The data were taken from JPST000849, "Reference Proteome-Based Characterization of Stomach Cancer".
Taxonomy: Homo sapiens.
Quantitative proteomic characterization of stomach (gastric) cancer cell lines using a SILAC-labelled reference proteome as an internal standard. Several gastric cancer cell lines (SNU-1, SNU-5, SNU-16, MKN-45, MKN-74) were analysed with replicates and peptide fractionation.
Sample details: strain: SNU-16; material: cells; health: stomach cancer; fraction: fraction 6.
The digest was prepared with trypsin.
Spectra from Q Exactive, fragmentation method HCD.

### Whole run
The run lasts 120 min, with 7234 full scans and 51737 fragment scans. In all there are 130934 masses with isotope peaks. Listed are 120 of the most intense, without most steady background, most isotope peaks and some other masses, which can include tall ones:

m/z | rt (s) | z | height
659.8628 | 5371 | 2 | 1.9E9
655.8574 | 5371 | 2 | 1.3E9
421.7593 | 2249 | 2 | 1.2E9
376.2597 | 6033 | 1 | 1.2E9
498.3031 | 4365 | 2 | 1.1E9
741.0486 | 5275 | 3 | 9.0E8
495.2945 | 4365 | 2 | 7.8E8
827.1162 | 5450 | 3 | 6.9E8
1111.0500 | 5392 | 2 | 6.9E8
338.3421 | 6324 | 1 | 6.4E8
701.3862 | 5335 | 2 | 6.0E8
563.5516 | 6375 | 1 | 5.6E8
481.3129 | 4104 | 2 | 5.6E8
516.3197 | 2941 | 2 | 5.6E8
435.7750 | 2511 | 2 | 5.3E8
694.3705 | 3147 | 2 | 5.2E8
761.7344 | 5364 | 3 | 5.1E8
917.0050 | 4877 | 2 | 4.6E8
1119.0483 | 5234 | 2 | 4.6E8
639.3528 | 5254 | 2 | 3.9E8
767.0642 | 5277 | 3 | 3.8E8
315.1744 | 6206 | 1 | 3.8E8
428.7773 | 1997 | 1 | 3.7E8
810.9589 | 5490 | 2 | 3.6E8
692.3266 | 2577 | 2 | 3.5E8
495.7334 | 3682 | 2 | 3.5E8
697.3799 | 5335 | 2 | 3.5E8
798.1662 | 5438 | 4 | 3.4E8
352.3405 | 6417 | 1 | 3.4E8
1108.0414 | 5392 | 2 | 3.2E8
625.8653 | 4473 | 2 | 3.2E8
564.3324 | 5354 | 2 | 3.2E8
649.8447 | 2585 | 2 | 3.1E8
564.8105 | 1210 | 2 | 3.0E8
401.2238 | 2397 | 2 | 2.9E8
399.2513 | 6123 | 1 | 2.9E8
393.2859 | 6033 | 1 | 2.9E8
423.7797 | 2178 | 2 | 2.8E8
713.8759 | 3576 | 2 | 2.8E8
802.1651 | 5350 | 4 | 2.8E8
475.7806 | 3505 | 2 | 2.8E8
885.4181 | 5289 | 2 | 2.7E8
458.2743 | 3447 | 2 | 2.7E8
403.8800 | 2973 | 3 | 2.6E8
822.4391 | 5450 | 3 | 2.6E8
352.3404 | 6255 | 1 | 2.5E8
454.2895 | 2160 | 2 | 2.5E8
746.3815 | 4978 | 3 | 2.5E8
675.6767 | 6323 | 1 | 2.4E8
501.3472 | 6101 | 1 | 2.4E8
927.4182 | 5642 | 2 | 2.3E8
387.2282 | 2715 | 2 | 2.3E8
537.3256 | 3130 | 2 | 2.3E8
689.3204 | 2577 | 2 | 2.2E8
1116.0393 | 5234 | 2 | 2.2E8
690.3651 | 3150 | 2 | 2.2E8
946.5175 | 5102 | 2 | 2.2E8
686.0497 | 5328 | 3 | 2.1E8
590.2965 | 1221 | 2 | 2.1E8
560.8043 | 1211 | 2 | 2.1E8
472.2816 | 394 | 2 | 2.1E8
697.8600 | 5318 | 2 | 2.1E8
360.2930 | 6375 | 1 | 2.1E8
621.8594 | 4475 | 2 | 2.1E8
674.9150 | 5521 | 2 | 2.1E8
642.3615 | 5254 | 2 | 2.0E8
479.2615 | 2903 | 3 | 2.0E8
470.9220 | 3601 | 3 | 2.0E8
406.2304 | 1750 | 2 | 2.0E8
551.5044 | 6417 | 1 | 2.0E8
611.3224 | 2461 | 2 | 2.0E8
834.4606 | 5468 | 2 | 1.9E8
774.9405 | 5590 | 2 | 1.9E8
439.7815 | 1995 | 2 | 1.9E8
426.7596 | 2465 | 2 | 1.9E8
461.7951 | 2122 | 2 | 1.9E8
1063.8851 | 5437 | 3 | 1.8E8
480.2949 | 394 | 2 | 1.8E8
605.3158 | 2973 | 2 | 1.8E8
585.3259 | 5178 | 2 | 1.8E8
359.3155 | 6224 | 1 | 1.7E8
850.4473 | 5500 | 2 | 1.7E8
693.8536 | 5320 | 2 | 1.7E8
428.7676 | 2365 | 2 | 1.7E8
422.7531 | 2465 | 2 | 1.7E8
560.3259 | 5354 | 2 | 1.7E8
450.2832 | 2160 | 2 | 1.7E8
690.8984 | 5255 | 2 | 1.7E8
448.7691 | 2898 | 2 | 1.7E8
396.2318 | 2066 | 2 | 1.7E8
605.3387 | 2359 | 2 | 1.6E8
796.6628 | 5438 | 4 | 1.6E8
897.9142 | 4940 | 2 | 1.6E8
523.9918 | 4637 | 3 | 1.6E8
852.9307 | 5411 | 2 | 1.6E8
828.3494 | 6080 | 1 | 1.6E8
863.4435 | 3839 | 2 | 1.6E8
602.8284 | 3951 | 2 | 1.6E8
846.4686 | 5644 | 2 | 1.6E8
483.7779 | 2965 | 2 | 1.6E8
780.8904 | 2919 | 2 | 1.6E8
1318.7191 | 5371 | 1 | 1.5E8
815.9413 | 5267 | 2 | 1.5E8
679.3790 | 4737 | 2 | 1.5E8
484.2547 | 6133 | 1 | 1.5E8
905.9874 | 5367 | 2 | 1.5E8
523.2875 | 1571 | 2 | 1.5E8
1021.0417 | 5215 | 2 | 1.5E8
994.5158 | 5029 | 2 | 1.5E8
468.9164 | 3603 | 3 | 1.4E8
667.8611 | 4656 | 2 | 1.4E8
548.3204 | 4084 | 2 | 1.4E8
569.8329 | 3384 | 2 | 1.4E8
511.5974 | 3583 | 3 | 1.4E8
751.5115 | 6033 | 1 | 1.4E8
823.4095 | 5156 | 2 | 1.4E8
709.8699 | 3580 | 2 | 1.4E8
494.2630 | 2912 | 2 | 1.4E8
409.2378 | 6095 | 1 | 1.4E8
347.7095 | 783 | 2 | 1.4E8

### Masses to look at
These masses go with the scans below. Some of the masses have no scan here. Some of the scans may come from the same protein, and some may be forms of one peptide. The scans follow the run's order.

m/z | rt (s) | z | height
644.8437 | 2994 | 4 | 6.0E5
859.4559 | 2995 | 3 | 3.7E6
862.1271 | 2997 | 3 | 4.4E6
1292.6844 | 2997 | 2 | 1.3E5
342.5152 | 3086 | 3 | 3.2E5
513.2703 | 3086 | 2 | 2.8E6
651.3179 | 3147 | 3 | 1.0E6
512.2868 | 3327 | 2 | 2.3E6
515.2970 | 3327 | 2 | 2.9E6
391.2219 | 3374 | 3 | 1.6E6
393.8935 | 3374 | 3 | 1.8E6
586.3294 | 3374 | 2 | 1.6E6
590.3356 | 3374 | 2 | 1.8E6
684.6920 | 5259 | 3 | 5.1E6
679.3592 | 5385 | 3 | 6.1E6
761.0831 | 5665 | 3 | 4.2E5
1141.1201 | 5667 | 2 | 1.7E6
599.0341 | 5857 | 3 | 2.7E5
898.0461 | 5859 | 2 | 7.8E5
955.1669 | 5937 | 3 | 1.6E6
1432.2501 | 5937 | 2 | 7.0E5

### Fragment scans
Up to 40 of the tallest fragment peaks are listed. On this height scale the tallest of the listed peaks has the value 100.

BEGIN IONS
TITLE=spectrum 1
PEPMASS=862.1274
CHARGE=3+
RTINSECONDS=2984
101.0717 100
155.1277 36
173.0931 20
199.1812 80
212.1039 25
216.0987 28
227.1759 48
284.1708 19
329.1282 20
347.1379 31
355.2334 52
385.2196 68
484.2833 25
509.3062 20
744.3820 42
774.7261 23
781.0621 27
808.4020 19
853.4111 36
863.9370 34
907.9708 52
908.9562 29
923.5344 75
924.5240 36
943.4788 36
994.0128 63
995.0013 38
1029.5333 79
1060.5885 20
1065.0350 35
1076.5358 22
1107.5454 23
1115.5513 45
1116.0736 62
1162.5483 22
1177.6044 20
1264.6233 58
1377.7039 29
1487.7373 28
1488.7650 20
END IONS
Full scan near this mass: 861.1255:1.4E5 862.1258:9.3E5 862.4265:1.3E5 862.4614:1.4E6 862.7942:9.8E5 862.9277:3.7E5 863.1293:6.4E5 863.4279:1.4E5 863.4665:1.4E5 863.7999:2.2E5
Identified fragments: {"155.1277": "y1 +K(+8)", "284.1708": "y2 +E", "385.2196": "y3 +T", "484.2833": "y4 +V", "923.5344": "y9", "1060.5885": "y10 +H", "744.3820": "y15^2", "808.4020": "y16^2 +Q", "907.9708": "y18^2 +AQ", "943.4788": "y19^2 +A", "994.0128": "y20^2 +T", "1029.5333": "y21^2 +A", "1065.0350": "y22^2 +A", "1115.5513": "y23^2 +T", "227.1759": "b2 +LL", "355.2334": "b3 +Q", "863.9370": "y17-NH3^2", "509.3062": "b5-H2O", "199.1812": "a2", "173.0931": "int. TA", "101.0717": "Imm-Q"}
Ranked matches:
  LLQTAATAAQQGGQANHPTAAVVTEK(+8) (0.99)

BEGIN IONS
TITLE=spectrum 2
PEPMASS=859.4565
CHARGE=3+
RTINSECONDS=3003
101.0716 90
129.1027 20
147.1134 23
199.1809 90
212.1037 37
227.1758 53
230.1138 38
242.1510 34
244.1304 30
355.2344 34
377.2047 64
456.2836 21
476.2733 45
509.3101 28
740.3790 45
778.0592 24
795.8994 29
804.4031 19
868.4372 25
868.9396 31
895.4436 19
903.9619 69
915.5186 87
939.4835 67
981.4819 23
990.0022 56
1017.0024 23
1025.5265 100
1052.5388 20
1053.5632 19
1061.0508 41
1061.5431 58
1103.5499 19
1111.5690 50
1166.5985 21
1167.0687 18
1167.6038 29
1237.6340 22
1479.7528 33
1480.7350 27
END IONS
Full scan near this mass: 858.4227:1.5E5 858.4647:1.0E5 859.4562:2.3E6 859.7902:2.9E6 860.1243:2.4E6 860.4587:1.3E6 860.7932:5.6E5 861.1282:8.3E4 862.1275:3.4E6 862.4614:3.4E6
Relative to scan 1, the neutral mass is about 8.01 Da lighter. Shared peaks include scan 1's b2 and b3. Shifted by that mass, divided by the ion's charge: scan 1's y1 to 147.1134, y3 to 377.2047, y4 to 476.2733, y9 to 915.5186, y15^2 to 740.3790.
Identified fragments: {"147.1134": "y1 +K", "377.2047": "y3 +TE", "476.2733": "y4 +V", "915.5186": "y9", "1479.7528": "y15", "740.3790": "y15^2", "804.4031": "y16^2 +Q", "868.4372": "y17^2 +Q", "903.9619": "y18^2 +A", "939.4835": "y19^2 +A", "990.0022": "y20^2 +T", "1025.5265": "y21^2 +A", "1061.0508": "y22^2 +A", "1111.5690": "y23^2 +T", "227.1758": "b2 +LL", "355.2344": "b3 +Q", "456.2836": "b4 +T", "129.1027": "y1-H2O", "795.8994": "y16-NH3^2", "895.4436": "y18-NH3^2", "981.4819": "y20-NH3^2", "1017.0024": "y21-NH3^2", "1052.5388": "y22-NH3^2", "1167.0687": "y24-NH3^2", "509.3101": "b5-H2O", "199.1809": "a2", "212.1037": "int. QT-H2O", "230.1138": "int. QT", "242.1510": "int. LQ", "244.1304": "int. TAA", "101.0716": "Imm-Q", "868.9396": "y17^2 M+1", "1061.5431": "y22^2 M+1"}
Ranked matches:
  LLQTAATAAQQGGQANHPTAAVVTEK (0.99)

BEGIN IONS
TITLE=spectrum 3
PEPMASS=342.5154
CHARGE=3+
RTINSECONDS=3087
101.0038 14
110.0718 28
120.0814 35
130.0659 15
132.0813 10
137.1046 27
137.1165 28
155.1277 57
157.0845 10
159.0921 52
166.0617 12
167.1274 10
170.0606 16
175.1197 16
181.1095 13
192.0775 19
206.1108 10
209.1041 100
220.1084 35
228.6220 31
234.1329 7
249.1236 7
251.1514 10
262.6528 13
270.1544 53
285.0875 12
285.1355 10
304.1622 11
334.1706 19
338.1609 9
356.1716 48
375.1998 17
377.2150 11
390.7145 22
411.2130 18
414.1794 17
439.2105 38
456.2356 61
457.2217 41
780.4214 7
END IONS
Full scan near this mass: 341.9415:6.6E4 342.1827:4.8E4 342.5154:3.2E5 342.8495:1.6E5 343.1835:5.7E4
Identified fragments: {"155.1277": "y1 +K(+8)", "270.1544": "y2 +D", "456.2356": "y3 +W", "228.6220": "y3^2", "209.1041": "b2 +AH", "356.1716": "b3 +F", "457.2217": "b4 +T", "137.1165": "y1-H2O", "338.1609": "b3-H2O", "439.2105": "b4-H2O", "220.1084": "b4-H2O^2", "181.1095": "a2", "249.1236": "int. FT", "285.1355": "int. HF", "110.0718": "Imm-H", "120.0814": "Imm-F", "159.0921": "Imm-W"}
Ranked matches:
  AHFTIWDK(+8) (0.99)

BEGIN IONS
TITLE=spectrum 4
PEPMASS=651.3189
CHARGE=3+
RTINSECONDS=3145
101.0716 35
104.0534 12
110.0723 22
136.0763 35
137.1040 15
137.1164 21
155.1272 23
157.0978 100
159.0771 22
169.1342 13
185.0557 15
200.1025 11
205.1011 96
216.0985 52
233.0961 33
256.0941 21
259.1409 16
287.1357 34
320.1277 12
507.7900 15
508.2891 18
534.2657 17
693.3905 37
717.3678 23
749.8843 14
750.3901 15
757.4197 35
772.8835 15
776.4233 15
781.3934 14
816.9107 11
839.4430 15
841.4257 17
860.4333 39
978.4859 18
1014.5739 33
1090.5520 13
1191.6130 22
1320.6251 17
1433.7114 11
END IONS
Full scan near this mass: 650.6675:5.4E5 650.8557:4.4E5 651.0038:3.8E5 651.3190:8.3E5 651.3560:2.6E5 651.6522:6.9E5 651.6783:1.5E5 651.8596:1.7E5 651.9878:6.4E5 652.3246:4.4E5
Identified fragments: {"155.1272": "y1 +K(+8)", "534.2657": "y4 +SYE", "841.4257": "y7 +GLH", "978.4859": "y8 +H", "1191.6130": "y11 +GGV", "1320.6251": "y12 +E", "1433.7114": "y13 +I", "717.3678": "y13^2", "781.3934": "y14^2 +Q", "816.9107": "y15^2 +A", "860.4333": "y16^2 +S", "233.0961": "b2 +TM", "320.1277": "b3 +S", "137.1164": "y1-H2O", "772.8835": "y14-NH3^2", "205.1011": "a2", "157.0978": "int. GV", "159.0771": "int. SA", "200.1025": "int. AQ", "287.1357": "int. SAQ", "101.0716": "Imm-Q", "104.0534": "Imm-M", "110.0723": "Imm-H", "136.0763": "Imm-Y"}
Ranked matches:
  TMSAQIEGGVHGLHSYEK(+8) (0.99)

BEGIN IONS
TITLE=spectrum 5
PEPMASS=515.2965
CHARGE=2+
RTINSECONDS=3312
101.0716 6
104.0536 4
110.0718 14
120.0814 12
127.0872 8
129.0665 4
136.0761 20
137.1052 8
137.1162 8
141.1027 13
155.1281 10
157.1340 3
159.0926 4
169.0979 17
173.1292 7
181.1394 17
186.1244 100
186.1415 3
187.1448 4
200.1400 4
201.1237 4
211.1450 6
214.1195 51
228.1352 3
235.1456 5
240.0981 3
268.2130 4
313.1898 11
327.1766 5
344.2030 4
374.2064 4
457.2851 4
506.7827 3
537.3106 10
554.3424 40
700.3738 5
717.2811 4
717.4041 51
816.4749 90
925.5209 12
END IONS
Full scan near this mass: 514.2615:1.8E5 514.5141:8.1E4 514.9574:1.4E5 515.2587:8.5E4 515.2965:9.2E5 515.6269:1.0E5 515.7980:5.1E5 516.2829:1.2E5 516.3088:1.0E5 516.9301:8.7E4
Identified fragments: {"181.1394": "y1 +R(+6)", "344.2030": "y2 +Y", "457.2851": "y3 +L", "554.3424": "y4 +P", "717.4041": "y5 +Y", "816.4749": "y6 +V", "214.1195": "b2 +NV", "313.1898": "b3 +V", "327.1766": "y2-NH3", "537.3106": "y4-NH3", "700.3738": "y5-NH3", "186.1244": "a2", "506.7827": "prec-NH3^2", "211.1450": "int. PL", "374.2064": "int. YPL", "136.0761": "Imm-Y"}
Ranked matches:
  NVVYPLYR(+6) (0.99)

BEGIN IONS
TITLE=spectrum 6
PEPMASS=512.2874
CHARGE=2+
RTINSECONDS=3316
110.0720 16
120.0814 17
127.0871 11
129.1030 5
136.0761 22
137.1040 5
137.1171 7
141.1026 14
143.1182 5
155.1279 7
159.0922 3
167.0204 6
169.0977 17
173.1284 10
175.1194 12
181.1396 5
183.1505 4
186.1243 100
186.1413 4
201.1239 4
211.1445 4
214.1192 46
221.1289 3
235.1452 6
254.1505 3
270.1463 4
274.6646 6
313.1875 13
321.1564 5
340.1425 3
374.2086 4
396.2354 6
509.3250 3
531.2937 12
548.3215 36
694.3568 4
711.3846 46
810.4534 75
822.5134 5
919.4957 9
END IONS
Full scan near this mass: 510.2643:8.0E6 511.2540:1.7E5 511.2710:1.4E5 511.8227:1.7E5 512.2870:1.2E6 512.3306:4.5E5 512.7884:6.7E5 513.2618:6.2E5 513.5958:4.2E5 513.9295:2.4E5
Against scan 5, this peptide measures about 6.02 Da lighter. Shared peaks include scan 5's b2 and b3. Shifted by that mass: scan 5's y1 to 175.1194, y4 to 548.3215, y5 to 711.3846, y6 to 810.4534.
Identified fragments: {"175.1194": "y1 +R", "548.3215": "y4 +PLY", "274.6646": "y4^2", "711.3846": "y5 +Y", "810.4534": "y6 +V", "214.1192": "b2 +NV", "313.1875": "b3 +V", "321.1564": "y2-NH3", "531.2937": "y4-NH3", "694.3568": "y5-NH3", "186.1243": "a2", "183.1505": "int. PL-CO", "211.1445": "int. PL", "374.2086": "int. YPL", "136.0761": "Imm-Y"}
Ranked matches:
  NVVYPLYR (0.98)

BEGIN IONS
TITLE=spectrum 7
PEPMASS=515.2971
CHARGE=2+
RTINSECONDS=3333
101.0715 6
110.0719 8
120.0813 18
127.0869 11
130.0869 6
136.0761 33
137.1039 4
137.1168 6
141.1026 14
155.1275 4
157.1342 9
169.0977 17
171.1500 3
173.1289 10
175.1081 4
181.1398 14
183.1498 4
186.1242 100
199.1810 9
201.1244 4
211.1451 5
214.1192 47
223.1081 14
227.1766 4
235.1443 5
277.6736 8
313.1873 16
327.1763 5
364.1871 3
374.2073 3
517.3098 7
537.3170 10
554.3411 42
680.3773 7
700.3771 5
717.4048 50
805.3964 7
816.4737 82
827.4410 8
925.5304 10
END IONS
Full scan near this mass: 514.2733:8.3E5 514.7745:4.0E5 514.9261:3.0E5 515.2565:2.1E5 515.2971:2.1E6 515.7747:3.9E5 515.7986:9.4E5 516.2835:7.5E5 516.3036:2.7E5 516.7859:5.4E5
Same precursor as scan 5 and at about the same time. The peaks in common include that scan's b2, b3, y1, y4, y5 and y6.
Identified fragments: {"181.1398": "y1 +R(+6)", "554.3411": "y4 +PLY", "277.6736": "y4^2", "717.4048": "y5 +Y", "816.4737": "y6 +V", "214.1192": "b2 +NV", "313.1873": "b3 +V", "327.1763": "y2-NH3", "537.3170": "y4-NH3", "700.3771": "y5-NH3", "186.1242": "a2", "183.1498": "int. PL-CO", "211.1451": "int. PL", "374.2073": "int. YPL", "136.0761": "Imm-Y"}
Ranked matches:
  NVVYPLYR(+6) (0.98)

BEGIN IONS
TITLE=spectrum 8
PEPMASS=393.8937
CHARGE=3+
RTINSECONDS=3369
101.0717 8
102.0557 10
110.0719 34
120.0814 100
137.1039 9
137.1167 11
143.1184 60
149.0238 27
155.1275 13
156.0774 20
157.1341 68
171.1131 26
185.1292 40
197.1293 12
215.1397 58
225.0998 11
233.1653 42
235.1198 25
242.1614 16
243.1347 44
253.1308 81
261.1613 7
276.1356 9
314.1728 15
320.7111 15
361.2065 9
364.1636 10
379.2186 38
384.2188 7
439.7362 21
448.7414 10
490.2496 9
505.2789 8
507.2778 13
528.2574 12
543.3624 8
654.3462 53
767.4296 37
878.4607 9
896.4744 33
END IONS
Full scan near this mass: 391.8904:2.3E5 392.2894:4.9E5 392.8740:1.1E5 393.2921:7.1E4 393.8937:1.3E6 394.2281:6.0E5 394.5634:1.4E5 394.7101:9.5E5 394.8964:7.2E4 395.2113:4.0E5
Identified fragments: {"155.1275": "y1 +K(+8)", "242.1614": "y2 +S", "379.2186": "y3 +H", "507.2778": "y4 +Q", "654.3462": "y5 +F", "767.4296": "y6 +I", "384.2188": "y6^2", "896.4744": "y7 +E", "448.7414": "y7^2", "505.2789": "y8^2 +L", "171.1131": "b2 +VA", "137.1167": "y1-H2O", "361.2065": "y3-H2O", "490.2496": "y4-NH3", "878.4607": "y7-H2O", "439.7362": "y7-H2O^2", "143.1184": "a2", "157.1341": "int. AL-CO", "185.1292": "int. AL", "215.1397": "int. LE-CO", "225.0998": "int. HS", "233.1653": "int. IF-CO", "243.1347": "int. LE", "261.1613": "int. IF", "276.1356": "int. FQ", "314.1728": "int. ALE", "101.0717": "Imm-Q", "102.0557": "Imm-E", "110.0719": "Imm-H", "120.0814": "Imm-F"}
Ranked matches:
  VALEIFQHSK(+8) (0.99)

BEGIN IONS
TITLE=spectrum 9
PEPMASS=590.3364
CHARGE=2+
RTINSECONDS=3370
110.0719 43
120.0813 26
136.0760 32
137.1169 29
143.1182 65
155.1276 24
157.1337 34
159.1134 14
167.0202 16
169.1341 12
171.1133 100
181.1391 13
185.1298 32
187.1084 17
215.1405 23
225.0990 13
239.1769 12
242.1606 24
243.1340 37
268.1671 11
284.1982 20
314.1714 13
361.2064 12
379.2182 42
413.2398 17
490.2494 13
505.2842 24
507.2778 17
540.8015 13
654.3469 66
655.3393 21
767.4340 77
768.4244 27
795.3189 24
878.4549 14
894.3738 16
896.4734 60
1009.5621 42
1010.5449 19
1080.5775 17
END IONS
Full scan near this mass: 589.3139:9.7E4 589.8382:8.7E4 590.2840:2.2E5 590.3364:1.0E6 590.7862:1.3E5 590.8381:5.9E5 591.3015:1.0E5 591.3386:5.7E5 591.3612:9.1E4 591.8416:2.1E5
Same neutral mass as scan 8, in a different charge state and at about the same time. Shared peaks include that scan's y1, y2, y3, y4, y5, y6, y7 and y8^2.
Identified fragments: {"155.1276": "y1 +K(+8)", "242.1606": "y2 +S", "379.2182": "y3 +H", "507.2778": "y4 +Q", "654.3469": "y5 +F", "767.4340": "y6 +I", "896.4734": "y7 +E", "1009.5621": "y8 +L", "505.2842": "y8^2", "540.8015": "y9^2 +A", "171.1133": "b2 +VA", "284.1982": "b3 +L", "413.2398": "b4 +E", "137.1169": "y1-H2O", "361.2064": "y3-H2O", "490.2494": "y4-NH3", "878.4549": "y7-H2O", "143.1182": "a2", "157.1337": "int. AL-CO", "185.1298": "int. AL", "215.1405": "int. LE-CO", "225.0990": "int. HS", "243.1340": "int. LE", "314.1714": "int. ALE", "110.0719": "Imm-H", "120.0813": "Imm-F"}
Ranked matches:
  VALEIFQHSK(+8) (0.99)

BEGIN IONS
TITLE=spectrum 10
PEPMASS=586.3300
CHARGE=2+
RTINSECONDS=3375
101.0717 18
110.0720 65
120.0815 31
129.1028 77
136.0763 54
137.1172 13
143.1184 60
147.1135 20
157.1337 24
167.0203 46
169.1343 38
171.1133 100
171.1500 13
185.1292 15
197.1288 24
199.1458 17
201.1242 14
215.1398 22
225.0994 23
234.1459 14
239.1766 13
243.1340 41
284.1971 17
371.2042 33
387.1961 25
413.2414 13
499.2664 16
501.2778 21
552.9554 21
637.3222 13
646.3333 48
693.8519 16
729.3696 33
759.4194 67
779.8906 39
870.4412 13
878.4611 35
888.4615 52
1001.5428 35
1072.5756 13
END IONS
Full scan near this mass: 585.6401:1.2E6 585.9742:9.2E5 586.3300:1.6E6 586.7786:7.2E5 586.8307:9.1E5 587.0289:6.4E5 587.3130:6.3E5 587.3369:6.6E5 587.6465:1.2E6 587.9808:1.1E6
Against scan 9, this peptide measures about 8.01 Da lighter. Recurring here: scan 9's b2, b3 and b4. Moved by the same mass: that scan's y1 to 147.1135, y2 to 234.1459, y3 to 371.2042, y4 to 499.2664, y5 to 646.3333.
Identified fragments: {"147.1135": "y1 +K", "234.1459": "y2 +S", "371.2042": "y3 +H", "499.2664": "y4 +Q", "646.3333": "y5 +F", "759.4194": "y6 +I", "888.4615": "y7 +E", "1001.5428": "y8 +L", "501.2778": "y8^2", "1072.5756": "y9 +A", "171.1133": "b2 +VA", "284.1971": "b3 +L", "413.2414": "b4 +E", "129.1028": "y1-H2O", "143.1184": "a2", "157.1337": "int. AL-CO", "185.1292": "int. AL", "215.1398": "int. LE-CO", "225.0994": "int. HS", "243.1340": "int. LE", "101.0717": "Imm-Q", "110.0720": "Imm-H", "120.0815": "Imm-F"}
Ranked matches:
  VALEIFQHSK (0.99)

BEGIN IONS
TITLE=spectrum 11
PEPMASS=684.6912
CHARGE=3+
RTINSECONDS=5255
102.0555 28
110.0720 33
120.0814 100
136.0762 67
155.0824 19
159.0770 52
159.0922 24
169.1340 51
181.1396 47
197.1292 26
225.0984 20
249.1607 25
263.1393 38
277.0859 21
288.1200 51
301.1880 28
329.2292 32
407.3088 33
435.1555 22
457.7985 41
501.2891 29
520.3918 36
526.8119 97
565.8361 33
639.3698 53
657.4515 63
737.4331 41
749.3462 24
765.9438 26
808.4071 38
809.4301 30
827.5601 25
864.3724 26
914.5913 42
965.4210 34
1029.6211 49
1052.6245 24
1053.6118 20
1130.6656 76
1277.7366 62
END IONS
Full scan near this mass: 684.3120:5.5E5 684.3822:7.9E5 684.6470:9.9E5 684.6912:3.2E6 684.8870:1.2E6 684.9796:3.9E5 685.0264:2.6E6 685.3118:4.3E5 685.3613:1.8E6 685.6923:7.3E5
Identified fragments: {"181.1396": "y1 +R(+6)", "407.3088": "y3 +IL", "520.3918": "y4 +I", "657.4515": "y5 +H", "329.2292": "y5^2", "827.5601": "y7 +GI", "914.5913": "y8 +S", "457.7985": "y8^2", "1029.6211": "y9 +D", "1130.6656": "y10 +T", "565.8361": "y10^2", "1277.7366": "y11 +F", "639.3698": "y11^2", "737.4331": "y13^2 +PV", "765.9438": "y14^2 +G", "159.0770": "b2 +TG", "288.1200": "b3 +E", "435.1555": "b4 +M(ox)", "155.0824": "int. GP", "169.1340": "int. PV-CO", "197.1292": "int. PV", "277.0859": "int. EM(ox)", "102.0555": "Imm-E", "110.0720": "Imm-H", "120.0814": "Imm-F"}
Ranked matches:
  TGEM(ox)SGPVFTDSGIHIILR(+6) (0.99)

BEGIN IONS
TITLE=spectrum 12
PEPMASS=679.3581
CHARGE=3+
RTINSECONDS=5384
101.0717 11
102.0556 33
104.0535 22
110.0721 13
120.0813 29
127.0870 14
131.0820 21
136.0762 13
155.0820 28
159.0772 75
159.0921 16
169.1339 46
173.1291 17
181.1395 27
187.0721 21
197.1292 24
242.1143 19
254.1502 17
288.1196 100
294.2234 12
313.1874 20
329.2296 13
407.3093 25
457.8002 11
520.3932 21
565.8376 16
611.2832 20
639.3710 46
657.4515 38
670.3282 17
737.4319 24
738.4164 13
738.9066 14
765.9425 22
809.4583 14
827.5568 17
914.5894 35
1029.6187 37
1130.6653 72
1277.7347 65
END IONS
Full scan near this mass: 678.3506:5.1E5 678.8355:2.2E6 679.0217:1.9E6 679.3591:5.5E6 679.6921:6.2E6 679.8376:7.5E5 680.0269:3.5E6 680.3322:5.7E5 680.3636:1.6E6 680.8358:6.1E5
Relative to scan 11, this peptide measures about 16.00 Da lighter. Shared peaks include scan 11's y8^2, y9, y10, y10^2, y11, y11^2, y13^2 and y14^2.
Identified fragments: {"181.1395": "y1 +R(+6)", "294.2234": "y2 +L", "407.3093": "y3 +I", "520.3932": "y4 +I", "657.4515": "y5 +H", "329.2296": "y5^2", "827.5568": "y7 +GI", "914.5894": "y8 +S", "457.8002": "y8^2", "1029.6187": "y9 +D", "1130.6653": "y10 +T", "565.8376": "y10^2", "1277.7347": "y11 +F", "639.3710": "y11^2", "737.4319": "y13^2 +PV", "765.9425": "y14^2 +G", "809.4583": "y15^2 +S", "159.0772": "b2 +TG", "288.1196": "b3 +E", "131.0820": "a2", "127.0870": "int. GP-CO", "155.0820": "int. GP", "169.1339": "int. PV-CO", "187.0721": "int. GE", "197.1292": "int. PV", "242.1143": "int. SGP", "254.1502": "int. GPV", "102.0556": "Imm-E", "104.0535": "Imm-M", "110.0721": "Imm-H", "120.0813": "Imm-F"}
Ranked matches:
  TGEMSGPVFTDSGIHIILR(+6) (0.99)

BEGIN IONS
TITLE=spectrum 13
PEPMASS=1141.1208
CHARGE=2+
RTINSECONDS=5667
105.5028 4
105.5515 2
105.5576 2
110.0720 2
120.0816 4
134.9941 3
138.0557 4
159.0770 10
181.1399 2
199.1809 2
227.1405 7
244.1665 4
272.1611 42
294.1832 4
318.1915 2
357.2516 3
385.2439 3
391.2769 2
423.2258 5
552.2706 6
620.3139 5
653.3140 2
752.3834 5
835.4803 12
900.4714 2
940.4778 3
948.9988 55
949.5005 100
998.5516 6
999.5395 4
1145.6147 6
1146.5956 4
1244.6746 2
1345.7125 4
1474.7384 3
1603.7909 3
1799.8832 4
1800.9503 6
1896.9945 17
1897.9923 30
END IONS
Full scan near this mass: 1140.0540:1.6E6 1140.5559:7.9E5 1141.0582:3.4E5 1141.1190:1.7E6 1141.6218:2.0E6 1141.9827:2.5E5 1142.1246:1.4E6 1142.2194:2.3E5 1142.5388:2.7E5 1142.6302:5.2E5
Identified fragments: {"181.1399": "y1 +R(+6)", "391.2769": "y3 +PI", "835.4803": "y7", "998.5516": "y8 +Y", "1145.6147": "y9 +F", "1244.6746": "y10 +V", "1345.7125": "y11 +T", "1603.7909": "y13 +EE", "900.4714": "y15^2 +PV", "1896.9945": "y16 +P", "948.9988": "y16^2", "159.0770": "b2 +SA", "272.1611": "b3 +L", "385.2439": "b4 +I", "940.4778": "y16-NH3^2", "244.1665": "a3", "357.2516": "a4", "294.1832": "int. PPV", "423.2258": "int. PPVE", "552.2706": "int. PPVEE", "653.3140": "int. PPVEET", "120.0816": "Imm-F", "949.5005": "y16^2 M+1", "1897.9923": "y16 M+1"}
Ranked matches:
  SALIPPVEETVFYPSPYPIR(+6) (0.99)

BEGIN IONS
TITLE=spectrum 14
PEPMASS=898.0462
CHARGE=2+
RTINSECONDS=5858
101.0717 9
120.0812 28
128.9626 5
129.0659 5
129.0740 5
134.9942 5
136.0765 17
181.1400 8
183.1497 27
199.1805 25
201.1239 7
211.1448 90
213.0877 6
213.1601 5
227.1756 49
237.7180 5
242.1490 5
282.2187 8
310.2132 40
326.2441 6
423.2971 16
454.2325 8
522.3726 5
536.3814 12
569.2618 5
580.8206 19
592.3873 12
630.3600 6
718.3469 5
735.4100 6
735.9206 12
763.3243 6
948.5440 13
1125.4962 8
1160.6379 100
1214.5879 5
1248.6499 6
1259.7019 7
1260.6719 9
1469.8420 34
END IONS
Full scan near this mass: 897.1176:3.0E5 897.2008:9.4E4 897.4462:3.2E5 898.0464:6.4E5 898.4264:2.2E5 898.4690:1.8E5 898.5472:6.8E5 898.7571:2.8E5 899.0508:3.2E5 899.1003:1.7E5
Identified fragments: {"181.1400": "y1 +R(+6)", "592.3873": "y5", "1160.6379": "y10", "580.8206": "y10^2", "1259.7019": "y11 +V", "630.3600": "y11^2", "1469.8420": "y13 +PL", "227.1756": "b2 +LL", "326.2441": "b3 +V", "423.2971": "b4 +P", "536.3814": "b5 +L", "199.1805": "a2", "183.1497": "int. PL-CO", "211.1448": "int. PL", "213.0877": "int. PD", "213.1601": "int. LV", "242.1490": "int. LQ", "310.2132": "int. LVP", "454.2325": "int. PDLQ", "101.0717": "Imm-Q"}
Ranked matches:
  LLVPLVPDLQDVAQLR(+6) (0.99)

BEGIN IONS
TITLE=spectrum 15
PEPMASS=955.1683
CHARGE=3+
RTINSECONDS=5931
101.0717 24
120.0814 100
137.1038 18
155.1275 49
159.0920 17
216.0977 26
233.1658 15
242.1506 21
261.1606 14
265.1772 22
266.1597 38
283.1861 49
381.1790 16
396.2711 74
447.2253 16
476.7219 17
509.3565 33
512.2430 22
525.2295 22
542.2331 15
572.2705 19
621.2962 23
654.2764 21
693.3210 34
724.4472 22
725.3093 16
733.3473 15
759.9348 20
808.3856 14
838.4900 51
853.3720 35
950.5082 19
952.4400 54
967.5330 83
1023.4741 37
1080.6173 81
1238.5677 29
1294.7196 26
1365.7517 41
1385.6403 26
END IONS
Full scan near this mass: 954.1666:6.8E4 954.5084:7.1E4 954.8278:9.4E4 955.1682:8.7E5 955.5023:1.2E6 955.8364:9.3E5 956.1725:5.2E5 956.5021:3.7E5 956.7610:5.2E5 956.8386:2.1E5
Identified fragments: {"155.1275": "y1 +K(+8)", "283.1861": "y2 +Q", "396.2711": "y3 +I", "509.3565": "y4 +I", "724.4472": "y6 +SQ", "838.4900": "y7 +N", "967.5330": "y8 +E", "1080.6173": "y9 +I", "1294.7196": "y11 +DV", "1365.7517": "y12 +A", "525.2295": "b6", "654.2764": "b7 +E", "725.3093": "b8 +A", "853.3720": "b9 +Q", "952.4400": "b10 +V", "1023.4741": "b11 +A", "1238.5677": "b13 +SQ", "1385.6403": "b14 +F", "265.1772": "y2-H2O", "266.1597": "y2-NH3", "950.5082": "y8-NH3", "216.0977": "int. SQ", "233.1658": "int. FI-CO", "242.1506": "int. QI", "261.1606": "int. FI", "381.1790": "int. PPGE", "447.2253": "int. FIAD", "101.0717": "Imm-Q", "120.0814": "Imm-F"}
Ranked matches:
  SGPPGEEAQVASQFIADVIENSQIIQK(+8) (0.90)

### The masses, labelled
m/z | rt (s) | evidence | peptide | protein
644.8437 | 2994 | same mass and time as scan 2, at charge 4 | LLQTAATAAQQGGQANHPTAAVVTEK | STAT3
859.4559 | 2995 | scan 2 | LLQTAATAAQQGGQANHPTAAVVTEK | STAT3
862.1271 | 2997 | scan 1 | LLQTAATAAQQGGQANHPTAAVVTEK(+8) | STAT3
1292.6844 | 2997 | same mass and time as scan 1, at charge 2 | LLQTAATAAQQGGQANHPTAAVVTEK(+8) | STAT3
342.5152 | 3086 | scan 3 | AHFTIWDK(+8) | MRPL39
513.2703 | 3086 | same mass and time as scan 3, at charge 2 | AHFTIWDK(+8) | MRPL39
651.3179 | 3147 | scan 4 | TMSAQIEGGVHGLHSYEK(+8) | IMPDH1
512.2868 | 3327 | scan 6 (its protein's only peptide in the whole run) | NVVYPLYR | MRPL23 (rests on one peptide)
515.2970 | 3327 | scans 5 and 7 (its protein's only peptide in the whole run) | NVVYPLYR(+6) | MRPL23 (rests on one peptide)
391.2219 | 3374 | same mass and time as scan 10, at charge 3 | VALEIFQHSK | MRPL39
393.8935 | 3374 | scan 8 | VALEIFQHSK(+8) | MRPL39
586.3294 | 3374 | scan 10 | VALEIFQHSK | MRPL39
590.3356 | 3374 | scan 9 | VALEIFQHSK(+8) | MRPL39
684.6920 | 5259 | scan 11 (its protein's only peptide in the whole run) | TGEM(ox)SGPVFTDSGIHIILR(+6) | PIN1 (rests on one peptide)
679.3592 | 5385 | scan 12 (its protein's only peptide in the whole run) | TGEMSGPVFTDSGIHIILR(+6) | PIN1 (rests on one peptide)
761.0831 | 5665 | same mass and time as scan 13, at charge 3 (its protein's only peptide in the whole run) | SALIPPVEETVFYPSPYPIR(+6) | PARL (rests on one peptide)
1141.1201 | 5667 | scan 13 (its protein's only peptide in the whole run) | SALIPPVEETVFYPSPYPIR(+6) | PARL (rests on one peptide)
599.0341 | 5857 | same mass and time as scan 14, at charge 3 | LLVPLVPDLQDVAQLR(+6) | ESYT1
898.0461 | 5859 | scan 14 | LLVPLVPDLQDVAQLR(+6) | ESYT1
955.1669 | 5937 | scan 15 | SGPPGEEAQVASQFIADVIENSQIIQK(+8) | EXOSC8
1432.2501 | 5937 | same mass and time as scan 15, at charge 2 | SGPPGEEAQVASQFIADVIENSQIIQK(+8) | EXOSC8

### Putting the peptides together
- Scans 3, 8, 9 and 10: 2 peptides of Large ribosomal subunit protein mL39 (MRPL39, Q9NYK5). These scans cover residues 225-234 and 308-315 of its 338 residues.